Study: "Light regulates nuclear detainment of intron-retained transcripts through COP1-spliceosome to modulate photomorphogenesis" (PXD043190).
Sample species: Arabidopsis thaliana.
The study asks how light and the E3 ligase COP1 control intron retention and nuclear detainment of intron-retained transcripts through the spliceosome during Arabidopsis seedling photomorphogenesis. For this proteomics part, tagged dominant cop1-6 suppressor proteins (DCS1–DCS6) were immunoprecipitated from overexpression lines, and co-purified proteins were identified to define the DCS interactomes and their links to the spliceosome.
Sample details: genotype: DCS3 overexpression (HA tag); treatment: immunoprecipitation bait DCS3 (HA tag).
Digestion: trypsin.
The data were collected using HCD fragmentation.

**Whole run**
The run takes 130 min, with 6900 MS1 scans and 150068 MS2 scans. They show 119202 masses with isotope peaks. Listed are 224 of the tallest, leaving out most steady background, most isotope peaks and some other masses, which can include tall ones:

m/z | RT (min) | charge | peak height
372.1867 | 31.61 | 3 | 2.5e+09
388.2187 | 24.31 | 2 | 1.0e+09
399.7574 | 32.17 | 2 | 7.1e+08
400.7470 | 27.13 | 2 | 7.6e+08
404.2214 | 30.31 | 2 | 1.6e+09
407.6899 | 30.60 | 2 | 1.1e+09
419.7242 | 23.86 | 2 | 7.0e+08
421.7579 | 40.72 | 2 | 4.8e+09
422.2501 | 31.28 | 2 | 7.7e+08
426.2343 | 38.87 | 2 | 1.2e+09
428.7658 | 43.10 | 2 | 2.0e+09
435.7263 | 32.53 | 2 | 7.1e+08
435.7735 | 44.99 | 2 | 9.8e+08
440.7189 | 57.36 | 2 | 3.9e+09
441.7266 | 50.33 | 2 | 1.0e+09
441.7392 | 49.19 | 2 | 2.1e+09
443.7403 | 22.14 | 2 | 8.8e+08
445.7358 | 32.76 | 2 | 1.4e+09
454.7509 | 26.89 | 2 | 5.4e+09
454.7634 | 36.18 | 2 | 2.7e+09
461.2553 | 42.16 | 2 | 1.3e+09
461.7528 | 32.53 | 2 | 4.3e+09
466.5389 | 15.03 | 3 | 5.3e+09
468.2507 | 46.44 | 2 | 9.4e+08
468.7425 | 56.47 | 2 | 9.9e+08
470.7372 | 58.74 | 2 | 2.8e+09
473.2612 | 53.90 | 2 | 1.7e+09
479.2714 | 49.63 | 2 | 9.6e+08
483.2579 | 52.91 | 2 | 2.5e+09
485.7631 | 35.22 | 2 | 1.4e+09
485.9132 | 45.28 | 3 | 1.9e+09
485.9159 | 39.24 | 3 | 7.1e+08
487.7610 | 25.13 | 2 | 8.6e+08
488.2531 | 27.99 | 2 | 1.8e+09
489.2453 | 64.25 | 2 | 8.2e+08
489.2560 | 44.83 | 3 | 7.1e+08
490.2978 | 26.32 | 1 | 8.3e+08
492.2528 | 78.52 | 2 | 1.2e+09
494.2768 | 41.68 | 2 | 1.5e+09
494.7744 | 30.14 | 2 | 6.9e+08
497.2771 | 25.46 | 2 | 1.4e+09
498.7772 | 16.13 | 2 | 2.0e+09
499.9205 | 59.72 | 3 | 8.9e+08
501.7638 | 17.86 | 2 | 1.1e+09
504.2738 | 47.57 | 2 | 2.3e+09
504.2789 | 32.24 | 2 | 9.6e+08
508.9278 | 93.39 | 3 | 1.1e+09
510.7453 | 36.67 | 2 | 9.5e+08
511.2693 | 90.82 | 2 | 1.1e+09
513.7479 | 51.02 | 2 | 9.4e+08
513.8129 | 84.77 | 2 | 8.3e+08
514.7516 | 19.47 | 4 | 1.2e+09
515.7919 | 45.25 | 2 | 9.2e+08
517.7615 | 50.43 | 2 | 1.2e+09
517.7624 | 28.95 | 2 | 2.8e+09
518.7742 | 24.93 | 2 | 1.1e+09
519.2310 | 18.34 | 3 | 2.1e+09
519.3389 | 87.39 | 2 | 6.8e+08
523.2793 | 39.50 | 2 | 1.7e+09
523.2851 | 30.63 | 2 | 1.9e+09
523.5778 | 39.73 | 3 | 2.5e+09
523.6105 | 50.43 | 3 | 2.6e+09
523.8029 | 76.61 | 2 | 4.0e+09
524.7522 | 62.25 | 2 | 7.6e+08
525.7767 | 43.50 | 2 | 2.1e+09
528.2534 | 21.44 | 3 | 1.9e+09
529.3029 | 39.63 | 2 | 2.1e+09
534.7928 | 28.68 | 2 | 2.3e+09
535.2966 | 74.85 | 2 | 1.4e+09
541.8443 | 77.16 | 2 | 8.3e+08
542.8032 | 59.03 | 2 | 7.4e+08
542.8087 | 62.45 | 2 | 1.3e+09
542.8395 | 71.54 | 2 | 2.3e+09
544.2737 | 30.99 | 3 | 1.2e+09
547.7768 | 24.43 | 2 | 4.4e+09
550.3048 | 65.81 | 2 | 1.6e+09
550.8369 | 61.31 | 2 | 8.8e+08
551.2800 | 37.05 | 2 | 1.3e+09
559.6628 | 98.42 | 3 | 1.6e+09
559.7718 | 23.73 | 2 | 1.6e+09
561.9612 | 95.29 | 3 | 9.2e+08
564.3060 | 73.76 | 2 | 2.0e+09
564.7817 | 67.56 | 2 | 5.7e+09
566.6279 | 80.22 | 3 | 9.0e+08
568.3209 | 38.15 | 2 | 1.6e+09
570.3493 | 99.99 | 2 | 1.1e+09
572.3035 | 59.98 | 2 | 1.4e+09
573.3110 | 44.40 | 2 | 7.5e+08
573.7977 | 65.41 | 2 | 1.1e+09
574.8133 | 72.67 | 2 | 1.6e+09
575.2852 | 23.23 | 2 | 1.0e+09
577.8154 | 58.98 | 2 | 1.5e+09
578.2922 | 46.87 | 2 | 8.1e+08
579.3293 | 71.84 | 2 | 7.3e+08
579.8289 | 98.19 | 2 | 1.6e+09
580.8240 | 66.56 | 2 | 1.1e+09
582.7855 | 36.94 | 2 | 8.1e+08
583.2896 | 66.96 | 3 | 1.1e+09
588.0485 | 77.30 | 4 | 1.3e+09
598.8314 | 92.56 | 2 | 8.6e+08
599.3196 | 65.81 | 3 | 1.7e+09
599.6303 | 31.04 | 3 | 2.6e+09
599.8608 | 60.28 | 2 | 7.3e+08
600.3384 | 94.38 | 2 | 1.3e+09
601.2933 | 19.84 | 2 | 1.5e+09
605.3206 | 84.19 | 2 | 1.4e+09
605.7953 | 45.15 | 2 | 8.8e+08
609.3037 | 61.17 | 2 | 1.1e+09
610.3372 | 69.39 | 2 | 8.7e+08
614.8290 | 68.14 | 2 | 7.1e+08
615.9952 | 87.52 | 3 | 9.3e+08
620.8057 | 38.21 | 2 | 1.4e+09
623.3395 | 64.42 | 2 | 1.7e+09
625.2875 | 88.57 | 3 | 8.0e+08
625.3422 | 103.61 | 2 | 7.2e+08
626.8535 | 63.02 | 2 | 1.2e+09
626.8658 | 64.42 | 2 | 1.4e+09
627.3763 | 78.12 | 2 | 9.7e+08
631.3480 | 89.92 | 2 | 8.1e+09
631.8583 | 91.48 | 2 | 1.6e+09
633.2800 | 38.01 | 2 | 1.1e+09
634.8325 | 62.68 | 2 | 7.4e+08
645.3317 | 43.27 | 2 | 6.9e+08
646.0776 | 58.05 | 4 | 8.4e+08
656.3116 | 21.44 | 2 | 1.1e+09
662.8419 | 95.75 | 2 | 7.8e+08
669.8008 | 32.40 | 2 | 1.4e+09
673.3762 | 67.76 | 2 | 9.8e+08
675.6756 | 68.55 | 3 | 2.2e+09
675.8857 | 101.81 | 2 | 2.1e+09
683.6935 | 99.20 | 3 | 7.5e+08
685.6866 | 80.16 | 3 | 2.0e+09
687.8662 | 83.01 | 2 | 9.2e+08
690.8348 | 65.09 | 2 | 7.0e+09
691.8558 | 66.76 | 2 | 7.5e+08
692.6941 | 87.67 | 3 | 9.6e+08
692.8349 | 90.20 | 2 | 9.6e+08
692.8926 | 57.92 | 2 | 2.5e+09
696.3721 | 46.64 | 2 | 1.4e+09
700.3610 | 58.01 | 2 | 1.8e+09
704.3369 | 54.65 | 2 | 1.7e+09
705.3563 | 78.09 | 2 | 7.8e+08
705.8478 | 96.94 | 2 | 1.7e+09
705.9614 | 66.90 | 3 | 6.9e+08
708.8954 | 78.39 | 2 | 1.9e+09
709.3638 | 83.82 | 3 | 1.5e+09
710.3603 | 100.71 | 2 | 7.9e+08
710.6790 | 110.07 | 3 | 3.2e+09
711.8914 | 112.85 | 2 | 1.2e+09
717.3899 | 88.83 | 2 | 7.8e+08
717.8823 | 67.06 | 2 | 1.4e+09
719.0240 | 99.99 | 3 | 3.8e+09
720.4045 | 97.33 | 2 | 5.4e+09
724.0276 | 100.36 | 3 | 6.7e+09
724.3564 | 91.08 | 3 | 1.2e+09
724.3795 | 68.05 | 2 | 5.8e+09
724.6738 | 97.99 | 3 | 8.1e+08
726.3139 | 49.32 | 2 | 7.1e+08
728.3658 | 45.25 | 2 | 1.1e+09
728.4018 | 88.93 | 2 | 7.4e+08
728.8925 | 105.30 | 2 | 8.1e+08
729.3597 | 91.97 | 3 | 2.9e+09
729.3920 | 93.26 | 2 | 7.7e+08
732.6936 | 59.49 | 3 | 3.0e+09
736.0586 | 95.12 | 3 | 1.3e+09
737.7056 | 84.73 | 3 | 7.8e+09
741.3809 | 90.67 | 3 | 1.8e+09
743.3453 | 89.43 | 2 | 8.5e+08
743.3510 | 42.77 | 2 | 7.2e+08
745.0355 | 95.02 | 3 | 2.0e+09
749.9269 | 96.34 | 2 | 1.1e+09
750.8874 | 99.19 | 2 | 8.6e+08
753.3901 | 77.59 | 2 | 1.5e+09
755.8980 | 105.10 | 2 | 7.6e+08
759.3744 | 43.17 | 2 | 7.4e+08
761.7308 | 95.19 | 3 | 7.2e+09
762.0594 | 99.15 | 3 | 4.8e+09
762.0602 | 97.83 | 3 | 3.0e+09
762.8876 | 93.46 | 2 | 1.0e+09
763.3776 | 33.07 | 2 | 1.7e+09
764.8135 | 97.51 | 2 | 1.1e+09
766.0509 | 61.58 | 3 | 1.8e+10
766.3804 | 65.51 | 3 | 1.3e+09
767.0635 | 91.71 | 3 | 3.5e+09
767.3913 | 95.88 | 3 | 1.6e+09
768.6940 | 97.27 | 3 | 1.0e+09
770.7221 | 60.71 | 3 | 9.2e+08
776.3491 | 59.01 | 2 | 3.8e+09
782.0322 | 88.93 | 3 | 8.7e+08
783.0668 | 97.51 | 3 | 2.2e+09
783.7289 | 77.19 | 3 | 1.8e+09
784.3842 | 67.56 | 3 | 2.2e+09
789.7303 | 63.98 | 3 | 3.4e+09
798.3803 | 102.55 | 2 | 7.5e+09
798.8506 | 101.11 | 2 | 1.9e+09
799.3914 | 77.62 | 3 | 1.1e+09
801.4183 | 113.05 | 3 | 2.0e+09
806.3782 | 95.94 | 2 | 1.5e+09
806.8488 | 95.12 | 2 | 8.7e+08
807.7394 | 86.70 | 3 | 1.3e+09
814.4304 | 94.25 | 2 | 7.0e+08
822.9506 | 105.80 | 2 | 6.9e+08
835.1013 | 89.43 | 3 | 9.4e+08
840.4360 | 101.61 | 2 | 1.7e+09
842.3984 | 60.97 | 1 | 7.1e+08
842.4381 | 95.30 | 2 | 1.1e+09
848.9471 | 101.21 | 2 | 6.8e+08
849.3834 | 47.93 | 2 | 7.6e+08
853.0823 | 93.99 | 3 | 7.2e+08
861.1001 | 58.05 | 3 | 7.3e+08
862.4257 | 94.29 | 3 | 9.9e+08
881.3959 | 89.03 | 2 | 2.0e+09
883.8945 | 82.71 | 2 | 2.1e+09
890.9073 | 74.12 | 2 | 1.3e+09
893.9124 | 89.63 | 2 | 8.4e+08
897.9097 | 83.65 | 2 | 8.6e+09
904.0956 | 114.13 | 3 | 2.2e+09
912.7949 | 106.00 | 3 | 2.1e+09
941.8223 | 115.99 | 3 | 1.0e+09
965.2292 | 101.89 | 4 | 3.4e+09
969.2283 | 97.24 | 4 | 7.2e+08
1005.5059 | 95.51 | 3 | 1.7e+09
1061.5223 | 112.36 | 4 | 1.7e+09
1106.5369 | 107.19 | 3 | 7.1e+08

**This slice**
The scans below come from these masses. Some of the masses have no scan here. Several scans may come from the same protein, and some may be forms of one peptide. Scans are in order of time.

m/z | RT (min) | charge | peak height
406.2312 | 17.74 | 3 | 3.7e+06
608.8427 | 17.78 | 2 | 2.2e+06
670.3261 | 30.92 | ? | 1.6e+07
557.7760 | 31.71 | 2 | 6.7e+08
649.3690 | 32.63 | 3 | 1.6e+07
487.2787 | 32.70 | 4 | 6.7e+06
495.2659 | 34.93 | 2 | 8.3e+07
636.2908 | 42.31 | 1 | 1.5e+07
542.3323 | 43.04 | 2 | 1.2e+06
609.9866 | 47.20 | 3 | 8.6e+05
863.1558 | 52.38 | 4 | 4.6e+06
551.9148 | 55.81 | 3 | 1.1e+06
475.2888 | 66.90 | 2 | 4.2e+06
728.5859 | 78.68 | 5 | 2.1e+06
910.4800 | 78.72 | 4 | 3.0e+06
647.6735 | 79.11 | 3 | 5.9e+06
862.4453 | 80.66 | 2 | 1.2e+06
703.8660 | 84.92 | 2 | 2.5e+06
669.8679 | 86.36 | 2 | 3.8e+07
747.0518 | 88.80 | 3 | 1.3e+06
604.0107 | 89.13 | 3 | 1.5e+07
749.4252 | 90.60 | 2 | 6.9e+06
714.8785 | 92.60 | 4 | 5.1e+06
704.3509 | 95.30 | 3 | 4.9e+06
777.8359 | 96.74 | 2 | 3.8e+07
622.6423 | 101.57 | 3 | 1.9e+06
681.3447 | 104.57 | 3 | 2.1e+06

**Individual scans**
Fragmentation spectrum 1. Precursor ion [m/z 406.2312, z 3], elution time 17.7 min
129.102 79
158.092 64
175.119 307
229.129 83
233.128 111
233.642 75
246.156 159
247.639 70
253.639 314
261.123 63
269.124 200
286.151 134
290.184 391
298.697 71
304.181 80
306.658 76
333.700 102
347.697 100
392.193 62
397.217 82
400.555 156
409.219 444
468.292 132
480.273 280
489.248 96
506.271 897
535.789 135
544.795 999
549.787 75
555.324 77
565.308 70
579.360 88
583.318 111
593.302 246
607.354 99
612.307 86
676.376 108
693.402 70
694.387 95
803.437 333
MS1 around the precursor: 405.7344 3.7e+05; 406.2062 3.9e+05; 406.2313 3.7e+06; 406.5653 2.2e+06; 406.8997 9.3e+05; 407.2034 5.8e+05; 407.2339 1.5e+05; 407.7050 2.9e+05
Annotated peaks: {"y1-NH3": 158.092, "y1": 175.119, "y2-NH3": 229.129, "int(PY-CO)": 233.128, "y2": 246.156, "b4-NH3²⁺": 247.639, "y4²⁺": 253.639, "int(PY)": 261.123, "int(ER)": 286.151, "b5-NH3²⁺": 304.181, "b6-NH3²⁺": 347.697, "y3-NH3": 392.193, "b3-NH3": 397.217, "prec-NH3³⁺": 400.555, "y3": 409.219, "y8²⁺": 480.273, "y4-NH3": 489.248, "y4": 506.271, "y9-H2O²⁺": 535.789, "y9²⁺": 544.795, "y5": 593.302, "b5-NH3": 607.354, "b6-H2O": 693.402, "b6-NH3": 694.387, "y7": 803.437}
Interpretation: KERPLSPYAR (99%)

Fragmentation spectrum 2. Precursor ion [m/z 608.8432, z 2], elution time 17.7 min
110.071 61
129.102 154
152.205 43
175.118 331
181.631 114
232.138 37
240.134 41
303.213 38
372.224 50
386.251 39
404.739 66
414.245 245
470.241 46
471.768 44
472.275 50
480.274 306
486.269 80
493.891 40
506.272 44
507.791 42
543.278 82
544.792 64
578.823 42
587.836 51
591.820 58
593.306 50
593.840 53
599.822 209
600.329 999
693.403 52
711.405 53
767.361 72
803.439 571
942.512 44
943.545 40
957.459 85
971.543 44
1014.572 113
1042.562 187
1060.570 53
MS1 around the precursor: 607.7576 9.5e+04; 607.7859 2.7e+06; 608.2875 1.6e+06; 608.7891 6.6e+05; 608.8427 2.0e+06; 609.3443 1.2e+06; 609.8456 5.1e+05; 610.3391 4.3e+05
The same neutral mass as scan 1, in a different charge state and at about the same time. Shared peaks include scan 1's y1, y4, y5, y7, y8²⁺ and y9²⁺.
Annotated peaks: {"y1": 175.118, "b2-H2O": 240.134, "a3": 386.251, "b7²⁺": 404.739, "b3": 414.245, "y8-NH3²⁺": 471.768, "y8-NH3²⁺ M+1": 472.275, "y8²⁺": 480.274, "b8²⁺": 486.269, "y4": 506.272, "y9²⁺": 544.792, "y5": 593.306, "prec-NH3²⁺": 600.329, "b6-H2O": 693.403, "b6": 711.405, "y7": 803.439, "y8-NH3": 942.512, "b8": 971.543, "a9": 1014.572, "b9": 1042.562}
Interpretation: KERPLSPYAR (99%)

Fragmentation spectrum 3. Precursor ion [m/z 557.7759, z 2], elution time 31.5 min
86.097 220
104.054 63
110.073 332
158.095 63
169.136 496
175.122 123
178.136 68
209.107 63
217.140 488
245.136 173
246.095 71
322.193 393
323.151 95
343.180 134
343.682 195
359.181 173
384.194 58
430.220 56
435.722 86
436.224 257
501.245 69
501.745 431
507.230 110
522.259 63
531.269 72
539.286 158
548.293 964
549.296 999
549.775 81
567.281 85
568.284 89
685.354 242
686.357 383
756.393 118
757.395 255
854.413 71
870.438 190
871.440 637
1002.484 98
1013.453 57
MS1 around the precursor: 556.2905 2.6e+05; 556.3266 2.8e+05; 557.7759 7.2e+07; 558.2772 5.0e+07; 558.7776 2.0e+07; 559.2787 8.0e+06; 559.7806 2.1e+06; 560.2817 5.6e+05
Annotated peaks: {"immonium L/I": 86.097, "immonium M": 104.054, "immonium H": 110.073, "y1-NH3": 158.095, "y1": 175.122, "y2": 322.193}
Interpretation: HPNMALEFR (25%); or another sequence or form (75%)

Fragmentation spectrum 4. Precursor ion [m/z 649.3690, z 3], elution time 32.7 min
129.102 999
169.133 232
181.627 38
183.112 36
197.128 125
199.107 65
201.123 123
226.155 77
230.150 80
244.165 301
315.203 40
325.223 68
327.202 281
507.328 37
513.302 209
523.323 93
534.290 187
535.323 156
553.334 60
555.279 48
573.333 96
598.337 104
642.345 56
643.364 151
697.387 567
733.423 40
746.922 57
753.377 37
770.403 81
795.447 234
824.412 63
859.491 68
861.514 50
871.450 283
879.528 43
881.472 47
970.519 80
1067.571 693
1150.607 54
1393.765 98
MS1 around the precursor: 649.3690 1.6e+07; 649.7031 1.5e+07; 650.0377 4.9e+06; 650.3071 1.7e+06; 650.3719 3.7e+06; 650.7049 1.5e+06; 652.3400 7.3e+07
Annotated peaks: {"y1-H2O": 129.102, "int(PV-CO)": 169.133, "int(PV)": 197.128, "int(PT)": 199.107, "a2": 201.123, "y2-H2O": 226.155, "int(TK)": 230.150, "y2": 244.165, "y3": 315.203, "int(VKP)": 325.223, "int(PTK)": 327.202, "y5": 513.302, "int(PVPTK)": 523.323, "y10²⁺": 534.290, "b5-H2O": 535.323, "b5": 553.334, "int(PVTQE)": 555.279, "y16³⁺": 573.333, "y11²⁺": 598.337, "y6": 642.345, "prec-H2O³⁺": 643.364, "y13²⁺": 697.387, "b7-H2O": 733.423, "y14²⁺": 746.922, "y7-NH3": 753.377, "y7": 770.403, "y15²⁺": 795.447, "y16²⁺": 859.491, "b8-H2O": 861.514, "y8": 871.450, "b8": 879.528, "y9": 970.519, "y10": 1067.571, "y13": 1393.765}
Interpretation: EVKPVPTKPVTQEPTAPK (99%)

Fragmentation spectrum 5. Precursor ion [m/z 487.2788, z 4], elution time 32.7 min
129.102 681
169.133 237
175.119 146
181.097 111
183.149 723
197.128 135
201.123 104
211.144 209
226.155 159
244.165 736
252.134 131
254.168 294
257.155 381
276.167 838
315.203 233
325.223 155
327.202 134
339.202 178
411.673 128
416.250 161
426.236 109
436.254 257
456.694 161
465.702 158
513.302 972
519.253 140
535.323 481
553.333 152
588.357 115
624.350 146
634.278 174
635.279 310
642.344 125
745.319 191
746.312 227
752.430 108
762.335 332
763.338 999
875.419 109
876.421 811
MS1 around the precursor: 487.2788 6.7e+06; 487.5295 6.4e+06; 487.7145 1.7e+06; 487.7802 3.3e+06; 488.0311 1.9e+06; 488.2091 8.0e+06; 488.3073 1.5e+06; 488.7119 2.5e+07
The same neutral mass as scan 4, at another charge and at about the same time. Recurring here: scan 4's b5, y2, y3, y5 and y6.
Annotated peaks: {"y1-H2O": 129.102, "a2": 201.123, "y2-H2O": 226.155, "y2": 244.165, "y5²⁺": 257.155, "y3": 315.203, "int(VKP)": 325.223, "int(PTK)": 327.202, "b3-H2O": 339.202, "y4": 416.250, "int(PVTQ)": 426.236, "b4-H2O": 436.254, "y5": 513.302, "b5-H2O": 535.323, "b5": 553.333, "y6": 642.344}
Interpretation: EVKPVPTKPVTQEPTAPK (90%)

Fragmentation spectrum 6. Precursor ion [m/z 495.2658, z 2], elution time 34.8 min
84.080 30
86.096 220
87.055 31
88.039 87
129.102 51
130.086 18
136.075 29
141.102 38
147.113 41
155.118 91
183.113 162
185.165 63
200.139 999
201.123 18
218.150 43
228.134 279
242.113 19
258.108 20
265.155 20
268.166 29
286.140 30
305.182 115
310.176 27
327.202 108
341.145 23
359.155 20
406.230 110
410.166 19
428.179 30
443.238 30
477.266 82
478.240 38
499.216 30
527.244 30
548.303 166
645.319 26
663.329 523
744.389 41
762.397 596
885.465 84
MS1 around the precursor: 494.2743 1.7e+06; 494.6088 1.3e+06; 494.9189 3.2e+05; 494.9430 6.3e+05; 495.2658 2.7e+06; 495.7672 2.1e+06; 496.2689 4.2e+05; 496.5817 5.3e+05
Annotated peaks: {"immonium K-NH3": 84.080, "immonium L/I": 86.096, "a1": 87.055, "immonium D": 88.039, "y1-H2O": 129.102, "y1-NH3": 130.086, "y1": 147.113, "a2": 200.139, "y2-NH3": 201.123, "y2": 218.150, "b2": 228.134, "int(DAA)": 258.108, "int(VDA)": 286.140, "y3": 305.182, "b3-NH3": 310.176, "b3": 327.202, "int(DAAT)": 359.155, "y4": 406.230, "y5": 477.266, "y6": 548.303, "y7-H2O": 645.319, "y7": 663.329, "y8-H2O": 744.389, "y8": 762.397}
Interpretation: NLVDAATSAK (99%)

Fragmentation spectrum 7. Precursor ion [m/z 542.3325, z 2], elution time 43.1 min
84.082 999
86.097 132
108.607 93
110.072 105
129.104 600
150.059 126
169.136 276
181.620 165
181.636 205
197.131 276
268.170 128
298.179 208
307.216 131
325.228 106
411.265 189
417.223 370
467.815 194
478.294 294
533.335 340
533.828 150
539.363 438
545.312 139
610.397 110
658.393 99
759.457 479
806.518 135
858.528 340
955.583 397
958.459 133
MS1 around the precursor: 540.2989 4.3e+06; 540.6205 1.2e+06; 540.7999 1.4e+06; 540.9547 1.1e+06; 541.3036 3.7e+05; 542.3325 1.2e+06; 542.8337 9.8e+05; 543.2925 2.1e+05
Annotated peaks: {"immonium K-NH3": 84.082, "immonium L/I": 86.097, "y1": 150.059, "int(PV-CO)": 169.136, "int(PV)": 197.131, "int(PGI)": 268.170, "int(PVT)": 298.179, "b3-H2O": 307.216, "b3": 325.228, "b8²⁺": 411.265, "y4": 417.223, "b9²⁺": 467.815, "y9²⁺": 478.294, "prec-H2O²⁺": 533.335, "prec-NH3²⁺": 533.828, "b5": 539.363, "y5": 545.312, "y6": 658.393, "y7": 759.457, "y8": 858.528, "y9": 955.583}
Interpretation: KPVTLKPGIM (99%)

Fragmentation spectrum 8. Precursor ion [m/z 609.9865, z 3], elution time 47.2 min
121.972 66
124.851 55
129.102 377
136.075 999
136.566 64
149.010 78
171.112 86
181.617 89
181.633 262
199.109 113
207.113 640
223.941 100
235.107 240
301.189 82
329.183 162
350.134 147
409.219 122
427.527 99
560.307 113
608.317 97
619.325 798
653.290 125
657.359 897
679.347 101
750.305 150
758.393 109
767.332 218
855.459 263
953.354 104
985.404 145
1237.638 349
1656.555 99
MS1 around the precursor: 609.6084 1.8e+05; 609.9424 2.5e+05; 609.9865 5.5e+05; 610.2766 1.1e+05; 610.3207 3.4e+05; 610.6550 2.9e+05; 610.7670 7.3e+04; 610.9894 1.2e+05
Annotated peaks: {"y1-H2O": 129.102, "immonium Y": 136.075, "int(PT-CO)": 171.112, "int(PT)": 199.109, "a2": 207.113, "b2": 235.107, "y3": 301.189, "y7²⁺": 329.183, "b3": 350.134, "y6": 560.307, "y13²⁺": 619.325, "y7": 657.359, "y8": 758.393, "y9": 855.459, "y13": 1237.638}
Interpretation: YADLKPPTSPTPASTGPK (90%)

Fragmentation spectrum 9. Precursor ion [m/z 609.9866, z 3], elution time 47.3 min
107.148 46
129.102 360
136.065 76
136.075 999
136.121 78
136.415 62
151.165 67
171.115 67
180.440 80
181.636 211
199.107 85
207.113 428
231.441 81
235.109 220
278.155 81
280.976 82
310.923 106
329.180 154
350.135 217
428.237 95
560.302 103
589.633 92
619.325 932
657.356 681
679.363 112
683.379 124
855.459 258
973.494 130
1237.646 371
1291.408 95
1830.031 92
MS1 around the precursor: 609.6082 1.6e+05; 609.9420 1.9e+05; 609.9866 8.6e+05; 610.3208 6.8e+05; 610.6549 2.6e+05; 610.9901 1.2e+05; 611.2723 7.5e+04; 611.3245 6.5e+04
Same precursor as scan 8 and at about the same time. Shared peaks include scan 8's b2, b3, y6, y7, y7²⁺, y9, y13 and y13²⁺.
Annotated peaks: {"y1-H2O": 129.102, "immonium Y": 136.075, "int(PT-CO)": 171.115, "int(PT)": 199.107, "a2": 207.113, "b2": 235.109, "y7²⁺": 329.180, "b3": 350.135, "y9²⁺": 428.237, "y6": 560.302, "y13²⁺": 619.325, "y7": 657.356, "y14²⁺": 683.379, "y9": 855.459, "b9": 973.494, "y13": 1237.646}
Interpretation: YADLKPPTSPTPASTGPK (90%)

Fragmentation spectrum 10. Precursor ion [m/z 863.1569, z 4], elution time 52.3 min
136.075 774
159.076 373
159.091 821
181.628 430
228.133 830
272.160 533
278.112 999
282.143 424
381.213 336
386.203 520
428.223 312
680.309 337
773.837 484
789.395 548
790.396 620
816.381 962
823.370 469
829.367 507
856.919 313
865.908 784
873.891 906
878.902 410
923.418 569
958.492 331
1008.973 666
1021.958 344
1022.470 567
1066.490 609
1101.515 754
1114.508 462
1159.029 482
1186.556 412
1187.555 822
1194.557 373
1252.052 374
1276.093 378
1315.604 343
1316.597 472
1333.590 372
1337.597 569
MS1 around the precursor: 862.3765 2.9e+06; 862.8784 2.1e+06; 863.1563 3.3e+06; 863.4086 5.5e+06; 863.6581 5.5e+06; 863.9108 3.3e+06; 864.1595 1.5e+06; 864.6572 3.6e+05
Annotated peaks: none
Interpretation: no peptide assigned

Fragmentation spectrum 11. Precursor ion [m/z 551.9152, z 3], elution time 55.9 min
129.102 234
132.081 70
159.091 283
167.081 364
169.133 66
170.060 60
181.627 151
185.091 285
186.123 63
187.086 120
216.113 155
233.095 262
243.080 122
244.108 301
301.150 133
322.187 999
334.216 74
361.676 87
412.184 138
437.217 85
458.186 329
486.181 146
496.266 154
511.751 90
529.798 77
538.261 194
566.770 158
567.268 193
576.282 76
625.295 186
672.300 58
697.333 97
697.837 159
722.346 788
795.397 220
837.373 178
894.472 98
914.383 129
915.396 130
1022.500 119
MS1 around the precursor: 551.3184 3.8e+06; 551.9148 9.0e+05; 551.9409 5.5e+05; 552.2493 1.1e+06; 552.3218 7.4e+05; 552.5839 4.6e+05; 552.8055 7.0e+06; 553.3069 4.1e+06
Annotated peaks: {"immonium W": 159.091, "int(PS-H2O)": 167.081, "int(PS)": 185.091, "int(GK)": 186.123, "int(GW-CO)": 216.113, "a2": 233.095, "b2-H2O": 243.080, "int(GW)": 244.108, "int(GKD)": 301.150, "y2": 322.187, "y6²⁺": 361.676, "y3": 437.217, "b8-NH3²⁺": 458.186, "b4-H2O": 486.181, "y9²⁺": 511.751, "y4": 538.261, "y10-H2O²⁺": 566.770, "y10-NH3²⁺": 567.268, "y5": 625.295, "y12²⁺": 697.333, "y12²⁺ M+1": 697.837, "y6": 722.346, "y7": 837.373, "b8-H2O": 914.383, "y9": 1022.500}
Interpretation: EMGWQGKDPSTDFR (99%)

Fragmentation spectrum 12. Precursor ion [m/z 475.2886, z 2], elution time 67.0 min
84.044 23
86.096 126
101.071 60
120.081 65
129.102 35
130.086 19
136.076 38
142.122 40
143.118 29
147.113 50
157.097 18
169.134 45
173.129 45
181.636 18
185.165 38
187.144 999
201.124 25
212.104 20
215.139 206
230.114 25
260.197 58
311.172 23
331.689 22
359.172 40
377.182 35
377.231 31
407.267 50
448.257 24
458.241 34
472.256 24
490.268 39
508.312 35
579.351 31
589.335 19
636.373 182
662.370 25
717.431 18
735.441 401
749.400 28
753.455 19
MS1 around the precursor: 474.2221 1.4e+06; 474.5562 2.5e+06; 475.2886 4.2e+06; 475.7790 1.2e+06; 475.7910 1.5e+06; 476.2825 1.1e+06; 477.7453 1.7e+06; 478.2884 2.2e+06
Annotated peaks: {"immonium L/I": 86.096, "immonium F": 120.081, "y1-H2O": 129.102, "y1-NH3": 130.086, "y1": 147.113, "int(VG)": 157.097, "a2": 187.144, "int(GAT-H2O)": 212.104, "b2": 215.139, "int(GAT)": 230.114, "y2": 260.197, "int(GATF)": 377.182, "y3": 407.267, "y4": 508.312, "y5": 579.351, "y6": 636.373, "y7-H2O": 717.431, "y7": 735.441}
Interpretation: TIVGATFLK (99%)

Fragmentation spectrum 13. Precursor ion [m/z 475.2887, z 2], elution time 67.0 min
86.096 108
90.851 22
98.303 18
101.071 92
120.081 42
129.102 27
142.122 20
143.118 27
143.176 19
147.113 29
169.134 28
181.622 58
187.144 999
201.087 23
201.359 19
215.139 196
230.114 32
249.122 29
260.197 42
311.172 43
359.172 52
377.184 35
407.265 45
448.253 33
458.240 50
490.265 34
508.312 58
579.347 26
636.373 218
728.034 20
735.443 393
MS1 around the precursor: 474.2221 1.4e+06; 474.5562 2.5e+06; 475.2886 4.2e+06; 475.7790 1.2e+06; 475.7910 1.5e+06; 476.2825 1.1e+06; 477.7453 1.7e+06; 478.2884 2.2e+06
Same precursor as scan 12 and at about the same time. The peaks in common include scan 12's b2, y1, y2, y3, y4, y5, y6 and y7.
Annotated peaks: {"immonium L/I": 86.096, "immonium F": 120.081, "y1-H2O": 129.102, "y1": 147.113, "a2": 187.144, "b2": 215.139, "int(GAT)": 230.114, "int(TF)": 249.122, "y2": 260.197, "int(GATF)": 377.184, "y3": 407.265, "y4": 508.312, "y5": 579.347, "y6": 636.373, "y7": 735.443}
Interpretation: TIVGATFLK (99%)

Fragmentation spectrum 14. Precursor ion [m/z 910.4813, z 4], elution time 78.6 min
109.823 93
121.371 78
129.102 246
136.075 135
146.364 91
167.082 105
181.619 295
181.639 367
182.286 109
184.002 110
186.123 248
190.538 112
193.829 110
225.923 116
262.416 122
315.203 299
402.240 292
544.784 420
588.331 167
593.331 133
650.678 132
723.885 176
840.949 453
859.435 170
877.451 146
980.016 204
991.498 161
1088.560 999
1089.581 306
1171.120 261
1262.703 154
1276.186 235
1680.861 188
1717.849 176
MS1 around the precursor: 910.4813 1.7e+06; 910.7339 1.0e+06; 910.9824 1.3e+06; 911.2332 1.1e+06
Annotated peaks: {"y1-H2O": 129.102, "immonium Y": 136.075, "a2": 186.123, "y3": 315.203, "y4": 402.240, "y11²⁺": 544.784, "y6": 588.331, "int(PPTSPI)": 593.331, "y17²⁺": 840.949, "b15²⁺": 859.435, "y9": 877.451, "b17²⁺": 980.016, "y10": 991.498, "y11": 1088.560, "b21²⁺": 1171.120, "b23²⁺": 1276.186, "y17": 1680.861, "b15": 1717.849}
Interpretation: NVKPRPLSPYASYEDLKPPTSPIPNSTTSVSPAK (90%)

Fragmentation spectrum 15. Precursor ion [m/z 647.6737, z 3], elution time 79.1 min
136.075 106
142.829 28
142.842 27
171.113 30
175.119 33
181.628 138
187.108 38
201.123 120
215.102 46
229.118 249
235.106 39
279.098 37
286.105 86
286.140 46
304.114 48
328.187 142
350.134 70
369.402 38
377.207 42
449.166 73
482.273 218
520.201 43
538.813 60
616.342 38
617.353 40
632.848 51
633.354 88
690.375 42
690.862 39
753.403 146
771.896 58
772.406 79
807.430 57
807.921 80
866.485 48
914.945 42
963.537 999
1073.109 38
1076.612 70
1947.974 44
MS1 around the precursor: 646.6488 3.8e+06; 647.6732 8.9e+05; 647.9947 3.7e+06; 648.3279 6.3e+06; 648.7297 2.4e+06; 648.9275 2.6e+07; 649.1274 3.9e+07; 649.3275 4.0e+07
Annotated peaks: {"immonium Y": 136.075, "int(VA)": 171.113, "y1": 175.119, "int(DV-CO)": 187.108, "a2": 201.123, "int(DV)": 215.102, "b2": 229.118, "int(AY)": 235.106, "int(YD)": 279.098, "int(DST-H2O)": 286.105, "int(DVA)": 286.140, "int(DST)": 304.114, "b3": 328.187, "int(AYD)": 350.134, "y6²⁺": 377.207, "y8²⁺": 482.273, "y9²⁺": 538.813, "y5": 616.342, "y11²⁺": 632.848, "y12²⁺": 690.375, "y6": 753.403, "y13²⁺": 771.896, "y14²⁺": 807.430, "y7": 866.485, "y8": 963.537, "y9": 1076.612}
Interpretation: IDVAYDSTIPLHQEALR (99%)

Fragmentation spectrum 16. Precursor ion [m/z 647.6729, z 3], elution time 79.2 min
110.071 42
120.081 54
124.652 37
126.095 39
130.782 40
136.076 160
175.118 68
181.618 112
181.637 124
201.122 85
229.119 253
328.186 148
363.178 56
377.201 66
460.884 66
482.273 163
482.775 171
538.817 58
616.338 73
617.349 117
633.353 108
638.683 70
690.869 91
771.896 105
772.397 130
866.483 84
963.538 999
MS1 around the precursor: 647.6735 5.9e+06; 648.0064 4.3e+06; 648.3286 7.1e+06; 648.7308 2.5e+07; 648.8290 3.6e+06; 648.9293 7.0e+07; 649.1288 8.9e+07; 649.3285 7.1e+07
The same precursor as scan 15 and at about the same time. Shared peaks include that scan's y1, y5, y6²⁺, y7, y8, y8²⁺, y9²⁺ and y13²⁺.
Annotated peaks: {"immonium H": 110.071, "immonium Y": 136.076, "y1": 175.118, "a2": 201.122, "b2": 229.119, "b3": 328.186, "y6²⁺": 377.201, "y8²⁺": 482.273, "y8²⁺ M+1": 482.775, "y9²⁺": 538.817, "y5": 616.338, "y13²⁺": 771.896, "y13²⁺ M+1": 772.397, "y7": 866.483, "y8": 963.538}
Interpretation: IDVAYDSTIPLHQEALR (99%)

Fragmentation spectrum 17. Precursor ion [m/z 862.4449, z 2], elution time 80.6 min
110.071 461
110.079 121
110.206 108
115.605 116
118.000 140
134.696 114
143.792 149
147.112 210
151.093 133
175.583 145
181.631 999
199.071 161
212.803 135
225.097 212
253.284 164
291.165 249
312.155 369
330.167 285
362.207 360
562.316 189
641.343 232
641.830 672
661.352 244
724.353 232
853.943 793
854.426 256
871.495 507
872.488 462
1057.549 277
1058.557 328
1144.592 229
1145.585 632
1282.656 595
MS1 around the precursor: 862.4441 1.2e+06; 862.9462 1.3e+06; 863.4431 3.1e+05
Annotated peaks: none
Interpretation: no peptide assigned

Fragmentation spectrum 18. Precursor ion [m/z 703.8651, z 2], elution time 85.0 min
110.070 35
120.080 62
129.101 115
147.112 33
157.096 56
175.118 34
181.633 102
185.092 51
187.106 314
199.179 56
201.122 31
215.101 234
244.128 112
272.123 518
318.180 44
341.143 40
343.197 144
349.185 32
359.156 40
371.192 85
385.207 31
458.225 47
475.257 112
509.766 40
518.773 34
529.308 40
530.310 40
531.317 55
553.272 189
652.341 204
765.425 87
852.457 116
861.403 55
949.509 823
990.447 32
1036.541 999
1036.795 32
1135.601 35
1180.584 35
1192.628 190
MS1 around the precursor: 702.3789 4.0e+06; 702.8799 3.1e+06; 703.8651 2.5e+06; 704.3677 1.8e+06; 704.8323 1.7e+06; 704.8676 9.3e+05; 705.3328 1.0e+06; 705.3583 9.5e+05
Annotated peaks: {"immonium F": 120.080, "int(VG-CO)": 129.101, "int(VG)": 157.096, "y1": 175.118, "int(SP)": 185.092, "a2": 187.106, "int(SI)": 201.122, "b2": 215.101, "a3": 244.128, "b3": 272.123, "a4": 343.197, "b4": 371.192, "int(SPSI)": 385.207, "b5": 458.225, "y9²⁺": 475.257, "y10-H2O²⁺": 509.766, "y10²⁺": 518.773, "y5": 553.272, "y6": 652.341, "y7": 765.425, "y8": 852.457, "y9": 949.509, "y10": 1036.541, "y11": 1135.601, "y12": 1192.628}
Interpretation: DVGVSPSIVGSFSR (99%)

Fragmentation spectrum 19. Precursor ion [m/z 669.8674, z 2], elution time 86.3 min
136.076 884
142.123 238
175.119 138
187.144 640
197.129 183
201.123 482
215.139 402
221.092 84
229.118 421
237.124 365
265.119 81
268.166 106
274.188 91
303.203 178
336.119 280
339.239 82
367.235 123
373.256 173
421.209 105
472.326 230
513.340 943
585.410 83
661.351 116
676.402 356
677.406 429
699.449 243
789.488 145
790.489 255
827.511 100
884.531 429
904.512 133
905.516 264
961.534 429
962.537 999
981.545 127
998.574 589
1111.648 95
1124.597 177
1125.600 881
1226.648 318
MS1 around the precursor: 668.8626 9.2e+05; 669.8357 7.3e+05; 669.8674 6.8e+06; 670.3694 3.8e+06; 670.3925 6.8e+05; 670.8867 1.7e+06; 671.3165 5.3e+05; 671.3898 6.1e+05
Annotated peaks: {"immonium Y": 136.076, "a2": 187.144, "b2-H2O": 197.129, "b2": 215.139, "int(PLG)": 268.166, "y3": 303.203, "int(YGD)": 336.119, "int(PLGV)": 367.235, "y5": 513.340, "prec-NH3²⁺": 661.351, "y6": 676.402, "y7": 789.488, "y8": 904.512, "y9": 961.534, "y10": 1124.597}
Interpretation: ITYGDIYPLGVK (99%)
Probably co-isolated: DLLNGQNIVVVR [z=2] - y1 175.119, b2 229.118, y2 274.188, y3 373.256, y4 472.326, y5 585.410, y6 699.449, y7 827.511, y8 884.531, y9 998.574

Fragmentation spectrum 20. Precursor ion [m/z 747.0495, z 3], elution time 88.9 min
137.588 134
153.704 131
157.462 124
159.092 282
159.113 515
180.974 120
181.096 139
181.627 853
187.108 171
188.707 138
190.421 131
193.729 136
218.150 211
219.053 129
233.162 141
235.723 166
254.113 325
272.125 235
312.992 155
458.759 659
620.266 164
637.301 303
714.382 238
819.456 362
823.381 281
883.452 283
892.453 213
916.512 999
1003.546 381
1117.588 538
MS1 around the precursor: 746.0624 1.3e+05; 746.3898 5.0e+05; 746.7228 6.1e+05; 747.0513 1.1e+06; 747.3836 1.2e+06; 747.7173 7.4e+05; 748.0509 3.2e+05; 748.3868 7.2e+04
Annotated peaks: {"immonium W": 159.092, "a2": 159.113, "b2": 187.108, "y2": 218.150, "int(PSS-H2O)": 254.113, "int(PSS)": 272.125, "y10²⁺": 458.759, "y9": 819.456, "y10": 916.512, "y11": 1003.546, "y12": 1117.588}
Interpretation: SVPSSPGPNWLNSPGSSSGLIAK (90%)

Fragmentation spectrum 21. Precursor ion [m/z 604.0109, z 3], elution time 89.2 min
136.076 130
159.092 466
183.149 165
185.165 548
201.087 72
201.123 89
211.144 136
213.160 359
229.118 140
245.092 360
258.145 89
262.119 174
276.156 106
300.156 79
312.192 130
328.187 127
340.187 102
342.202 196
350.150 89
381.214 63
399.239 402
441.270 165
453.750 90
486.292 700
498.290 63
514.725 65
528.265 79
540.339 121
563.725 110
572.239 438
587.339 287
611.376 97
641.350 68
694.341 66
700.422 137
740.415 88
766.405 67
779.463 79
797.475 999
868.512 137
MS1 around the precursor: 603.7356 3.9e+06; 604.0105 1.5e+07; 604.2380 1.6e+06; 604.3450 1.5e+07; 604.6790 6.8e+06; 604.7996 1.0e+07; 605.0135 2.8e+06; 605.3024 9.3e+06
Annotated peaks: {"int(PL-CO)": 183.149, "a2": 185.165, "int(AE)": 201.087, "int(VE-CO)": 201.123, "int(PL)": 211.144, "b2": 213.160, "int(VE)": 229.118, "y2-H2O": 258.145, "y2": 276.156, "int(VAE)": 300.156, "int(PLT)": 312.192, "int(VEV)": 328.187, "int(PIE)": 340.187, "b3": 342.202, "y7²⁺": 399.239, "b4": 441.270, "y4": 486.292, "b5": 540.339, "y5": 587.339, "b6": 611.376, "y6": 700.422, "b7": 740.415, "y7-H2O": 779.463, "y7": 797.475, "y8": 868.512}
Interpretation: IVEVVAETTAPLTPIEK (99%)

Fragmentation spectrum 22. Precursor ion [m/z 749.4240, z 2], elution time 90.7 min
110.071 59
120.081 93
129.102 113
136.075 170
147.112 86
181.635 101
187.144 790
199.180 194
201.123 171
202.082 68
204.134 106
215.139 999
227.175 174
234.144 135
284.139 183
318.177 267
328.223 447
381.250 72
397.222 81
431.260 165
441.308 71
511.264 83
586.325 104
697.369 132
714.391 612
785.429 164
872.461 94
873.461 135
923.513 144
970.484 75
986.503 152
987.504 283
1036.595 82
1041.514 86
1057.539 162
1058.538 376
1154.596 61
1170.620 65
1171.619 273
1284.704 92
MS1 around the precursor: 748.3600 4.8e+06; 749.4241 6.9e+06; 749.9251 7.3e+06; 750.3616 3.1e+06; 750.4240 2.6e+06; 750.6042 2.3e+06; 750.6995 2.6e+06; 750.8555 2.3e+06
Annotated peaks: {"y1-H2O": 129.102, "y1": 147.112, "a2": 187.144, "int(II-CO)": 199.180, "int(NS)": 202.082, "y2": 204.134, "b2": 215.139, "int(II)": 227.175, "int(PW)": 284.139, "y3": 318.177, "b3": 328.223, "int(PWI)": 397.222, "y4": 431.260, "b4": 441.308, "int(PWIN)": 511.264, "y6-NH3": 697.369, "y6": 714.391, "y7": 785.429, "y8": 872.461, "y9": 986.503, "y10": 1057.539, "y11": 1170.620}
Interpretation: TIILANSAPWINGK (99%)

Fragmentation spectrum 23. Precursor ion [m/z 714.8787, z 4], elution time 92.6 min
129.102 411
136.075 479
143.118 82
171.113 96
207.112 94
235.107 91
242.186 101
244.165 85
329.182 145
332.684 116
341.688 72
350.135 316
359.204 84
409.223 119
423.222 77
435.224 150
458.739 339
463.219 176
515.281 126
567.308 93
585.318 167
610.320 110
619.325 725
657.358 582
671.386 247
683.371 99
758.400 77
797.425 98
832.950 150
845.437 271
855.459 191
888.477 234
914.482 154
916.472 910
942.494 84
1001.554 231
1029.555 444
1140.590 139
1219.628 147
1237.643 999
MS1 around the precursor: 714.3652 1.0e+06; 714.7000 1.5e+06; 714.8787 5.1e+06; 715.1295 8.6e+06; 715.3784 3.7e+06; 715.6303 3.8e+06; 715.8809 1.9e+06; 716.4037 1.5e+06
Relative to scan 9, this peptide measures about 1028.55 Da heavier. Shared peaks include that scan's y7, y7²⁺, y9, y13, y13²⁺ and y14²⁺.
Annotated peaks: {"y1-H2O": 129.102, "immonium Y": 136.075, "int(YA-CO)": 207.112, "int(YA)": 235.107, "int(LK)": 242.186, "y2": 244.165, "y7²⁺": 329.182, "b6-H2O²⁺": 332.684, "b6²⁺": 341.688, "int(YAD)": 350.135, "b7²⁺": 423.222, "b8²⁺": 458.739, "int(IYAD)": 463.219, "b9²⁺": 515.281, "b5-H2O": 567.308, "b5": 585.318, "y13-H2O²⁺": 610.320, "y13²⁺": 619.325, "y7": 657.358, "y14²⁺": 683.371, "y8": 758.400, "y16²⁺": 797.425, "y17²⁺": 832.950, "b7": 845.437, "y9": 855.459, "a8": 888.477, "y18²⁺": 914.482, "b8": 916.472, "y10": 942.494, "a9": 1001.554, "b9": 1029.555, "y12": 1140.590, "y13-H2O": 1219.628, "y13": 1237.643}
Interpretation: MRPLSPYAIYADLKPPTSPTPASTGPK (99%)

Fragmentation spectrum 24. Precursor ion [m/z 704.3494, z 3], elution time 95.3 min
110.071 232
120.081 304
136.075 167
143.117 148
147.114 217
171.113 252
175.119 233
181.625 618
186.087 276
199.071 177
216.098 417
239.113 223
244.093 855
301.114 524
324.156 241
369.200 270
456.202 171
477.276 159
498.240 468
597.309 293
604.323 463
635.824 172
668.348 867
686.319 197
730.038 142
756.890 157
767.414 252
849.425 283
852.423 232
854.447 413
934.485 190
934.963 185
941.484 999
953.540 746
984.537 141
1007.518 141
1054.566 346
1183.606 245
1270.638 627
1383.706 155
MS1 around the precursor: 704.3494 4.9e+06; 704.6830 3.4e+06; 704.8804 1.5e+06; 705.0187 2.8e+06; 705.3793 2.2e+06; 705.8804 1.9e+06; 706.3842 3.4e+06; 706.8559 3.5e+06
Annotated peaks: {"immonium H": 110.071, "int(GL-CO)": 143.117, "int(GL)": 171.113, "y1": 175.119, "int(GQ)": 186.087, "a2": 216.098, "b2": 244.093, "b3": 301.114, "y3": 369.200, "y4": 498.240, "y5": 597.309, "y12²⁺": 635.824, "y6": 668.348, "y14²⁺": 756.890, "y7": 767.414, "y16²⁺": 849.425, "y8": 854.447, "y18²⁺": 934.485, "y9": 941.484, "y10": 1054.566, "y11": 1183.606, "y12": 1270.638, "y13": 1383.706}
Interpretation: NEGLGQEISELSSVAVEHGR (99%)

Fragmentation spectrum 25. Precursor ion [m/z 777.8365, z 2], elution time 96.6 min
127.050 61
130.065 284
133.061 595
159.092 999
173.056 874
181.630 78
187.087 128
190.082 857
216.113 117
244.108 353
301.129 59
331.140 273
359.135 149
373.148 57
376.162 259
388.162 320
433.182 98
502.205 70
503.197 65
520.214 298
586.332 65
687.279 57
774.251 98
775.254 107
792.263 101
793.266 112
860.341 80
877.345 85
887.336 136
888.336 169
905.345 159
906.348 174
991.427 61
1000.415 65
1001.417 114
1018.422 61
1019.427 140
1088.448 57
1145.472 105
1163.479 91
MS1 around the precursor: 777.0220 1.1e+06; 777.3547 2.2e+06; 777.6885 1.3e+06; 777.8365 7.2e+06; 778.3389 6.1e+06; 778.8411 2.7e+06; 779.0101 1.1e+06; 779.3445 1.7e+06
Annotated peaks: none
Interpretation: no peptide assigned

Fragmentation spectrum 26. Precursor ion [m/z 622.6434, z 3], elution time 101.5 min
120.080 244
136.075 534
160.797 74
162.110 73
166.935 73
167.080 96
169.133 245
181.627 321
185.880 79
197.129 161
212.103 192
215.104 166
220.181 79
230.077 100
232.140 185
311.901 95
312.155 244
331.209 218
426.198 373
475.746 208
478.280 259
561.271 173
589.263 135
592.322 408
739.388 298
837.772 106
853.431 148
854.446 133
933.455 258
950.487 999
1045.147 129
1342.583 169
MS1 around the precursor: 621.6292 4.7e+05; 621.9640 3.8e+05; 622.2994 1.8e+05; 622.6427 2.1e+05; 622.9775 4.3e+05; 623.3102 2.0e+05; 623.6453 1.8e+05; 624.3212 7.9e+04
Annotated peaks: {"immonium F": 120.080, "immonium Y": 136.075, "int(PV-CO)": 169.133, "int(PV)": 197.129, "int(PN)": 212.103, "b2": 215.104, "int(DN)": 230.077, "y2": 232.140, "int(PVD)": 312.155, "y3": 331.209, "int(PVDN)": 426.198, "y8²⁺": 475.746, "y4": 478.280, "int(PVDNY)": 589.263, "y5": 592.322, "y6": 739.388, "y7": 853.431, "y8-NH3": 933.455, "y8": 950.487}
Interpretation: VDIPVDNYPNFNFVGR (99%)

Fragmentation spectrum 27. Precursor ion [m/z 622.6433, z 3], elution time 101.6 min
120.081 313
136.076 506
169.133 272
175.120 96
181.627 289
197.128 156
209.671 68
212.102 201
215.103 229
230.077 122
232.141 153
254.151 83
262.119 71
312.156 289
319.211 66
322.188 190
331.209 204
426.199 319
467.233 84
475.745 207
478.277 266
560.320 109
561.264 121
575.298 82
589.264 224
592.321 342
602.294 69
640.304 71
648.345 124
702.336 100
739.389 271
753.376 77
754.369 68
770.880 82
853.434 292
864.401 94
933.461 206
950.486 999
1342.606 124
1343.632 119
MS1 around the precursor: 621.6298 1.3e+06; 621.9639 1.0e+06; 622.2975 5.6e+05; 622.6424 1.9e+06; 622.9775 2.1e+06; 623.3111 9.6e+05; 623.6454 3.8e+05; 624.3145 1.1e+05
The same precursor as scan 26 and at about the same time. Shared peaks include that scan's y2, y3, y4, y5, y6, y7, y8 and y8²⁺.
Annotated peaks: {"immonium F": 120.081, "immonium Y": 136.076, "int(PV-CO)": 169.133, "y1": 175.120, "int(PV)": 197.128, "int(PN)": 212.102, "b2": 215.103, "int(DN)": 230.077, "y2": 232.141, "int(NF)": 262.119, "int(PVD)": 312.156, "y3": 331.209, "int(PVDN)": 426.199, "y8-NH3²⁺": 467.233, "y8²⁺": 475.745, "y4": 478.277, "y5-NH3": 575.298, "int(PVDNY)": 589.264, "y5": 592.321, "y6": 739.389, "b7": 753.376, "y7": 853.434, "y8-NH3": 933.461, "y8": 950.486, "y11": 1342.606}
Interpretation: VDIPVDNYPNFNFVGR (99%)

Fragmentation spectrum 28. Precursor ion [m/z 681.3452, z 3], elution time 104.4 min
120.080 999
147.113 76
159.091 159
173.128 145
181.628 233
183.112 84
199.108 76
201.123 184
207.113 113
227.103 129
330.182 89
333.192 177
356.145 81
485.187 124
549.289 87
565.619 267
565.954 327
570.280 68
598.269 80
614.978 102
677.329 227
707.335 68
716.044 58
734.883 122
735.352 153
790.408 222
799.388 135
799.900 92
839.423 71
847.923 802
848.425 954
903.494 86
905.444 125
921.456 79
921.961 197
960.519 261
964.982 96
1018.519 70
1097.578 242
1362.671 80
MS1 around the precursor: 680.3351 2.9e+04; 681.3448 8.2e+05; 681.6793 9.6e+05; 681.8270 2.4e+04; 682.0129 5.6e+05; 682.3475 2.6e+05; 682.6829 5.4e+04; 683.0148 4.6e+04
Annotated peaks: {"immonium F": 120.080, "y1": 147.113, "immonium W": 159.091, "a2": 173.128, "b2-H2O": 183.112, "int(PE-CO)": 199.108, "b2": 201.123, "int(PE)": 227.103, "b3-H2O": 330.182, "y2": 333.192, "int(PEE)": 356.145, "int(PEEE)": 485.187, "y9²⁺": 549.289, "y14³⁺": 565.619, "y14³⁺ M+1": 565.954, "b10²⁺": 570.280, "int(PEEEL)": 598.269, "y5": 677.329, "y12²⁺": 734.883, "y6": 790.408, "y13²⁺": 799.388, "y14-NH3²⁺": 839.423, "y14²⁺": 847.923, "y14²⁺ M+1": 848.425, "y7": 903.494, "y15²⁺": 921.456, "y8": 960.519, "y16²⁺": 964.982, "y9": 1097.578}
Interpretation: LSFPEEELHGLISEQWK (99%)

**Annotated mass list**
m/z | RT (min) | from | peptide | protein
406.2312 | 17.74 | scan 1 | KERPLSPYAR | TIC62
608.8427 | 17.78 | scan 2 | KERPLSPYAR | TIC62
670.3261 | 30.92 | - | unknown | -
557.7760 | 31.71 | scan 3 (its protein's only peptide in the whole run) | HPNMALEFR (only a guess) | At3g44790, if the peptide is right (rests on one peptide)
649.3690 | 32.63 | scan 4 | EVKPVPTKPVTQEPTAPK | TIC62
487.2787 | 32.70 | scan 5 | EVKPVPTKPVTQEPTAPK | TIC62
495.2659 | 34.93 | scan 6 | NLVDAATSAK | TIC62
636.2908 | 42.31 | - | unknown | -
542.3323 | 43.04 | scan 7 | KPVTLKPGIM | PNSB2
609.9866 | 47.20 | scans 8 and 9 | YADLKPPTSPTPASTGPK | TIC62
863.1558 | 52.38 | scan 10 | unknown | -
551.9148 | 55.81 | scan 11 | EMGWQGKDPSTDFR | hypothetical protein (A0A178VNG3)
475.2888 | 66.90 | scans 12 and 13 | TIVGATFLK | hypothetical protein (A0A178VNG3)
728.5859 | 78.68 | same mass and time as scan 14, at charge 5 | NVKPRPLSPYASYEDLKPPTSPIPNSTTSVSPAK | TIC62
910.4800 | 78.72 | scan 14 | NVKPRPLSPYASYEDLKPPTSPIPNSTTSVSPAK | TIC62
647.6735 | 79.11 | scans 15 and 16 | IDVAYDSTIPLHQEALR | hypothetical protein (A0A178VNG3)
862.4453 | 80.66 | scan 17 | unknown | -
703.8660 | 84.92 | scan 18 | DVGVSPSIVGSFSR | COQ9
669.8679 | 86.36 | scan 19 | ITYGDIYPLGVK | SKS4
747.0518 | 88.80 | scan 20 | SVPSSPGPNWLNSPGSSSGLIAK | At5g56140
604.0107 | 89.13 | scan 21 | IVEVVAETTAPLTPIEK | TIC62
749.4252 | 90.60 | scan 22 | TIILANSAPWINGK | SKS4
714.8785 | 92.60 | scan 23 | MRPLSPYAIYADLKPPTSPTPASTGPK | TIC62
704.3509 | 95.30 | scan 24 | NEGLGQEISELSSVAVEHGR | Sporulation-specific protein (F4HZS8)
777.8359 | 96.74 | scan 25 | unknown | -
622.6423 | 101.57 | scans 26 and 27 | VDIPVDNYPNFNFVGR | At5g56140
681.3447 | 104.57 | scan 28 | LSFPEEELHGLISEQWK | hypothetical protein (A0A178VNG3)

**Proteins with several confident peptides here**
- Scans 1, 2, 4, 5, 6, 8, 9, 14, 21 and 23: 7 peptides of Protein TIC 62, chloroplastic (TIC62, Q8H0U5). These scans cover residues 193-202, 305-321, 344-361, 371-404, 441-450 and 530-556 of its 641 residues.
- Scans 11, 12, 13, 15, 16 and 28: 4 peptides of hypothetical protein (At2g44770, A0A178VNG3). These scans cover residues 76-92, 97-127 and 190-198 of its 266 residues.
- Scans 19 and 22: 2 peptides of At4g22010 (SKS4, O65449). These scans cover residues 32-43 and 348-361 of its 541 residues.
- Scans 20, 26 and 27: 2 peptides of KH domain-containing protein At5g56140 (At5g56140, Q9FKT4). These scans cover residues 143-165 and 170-185 of its 315 residues.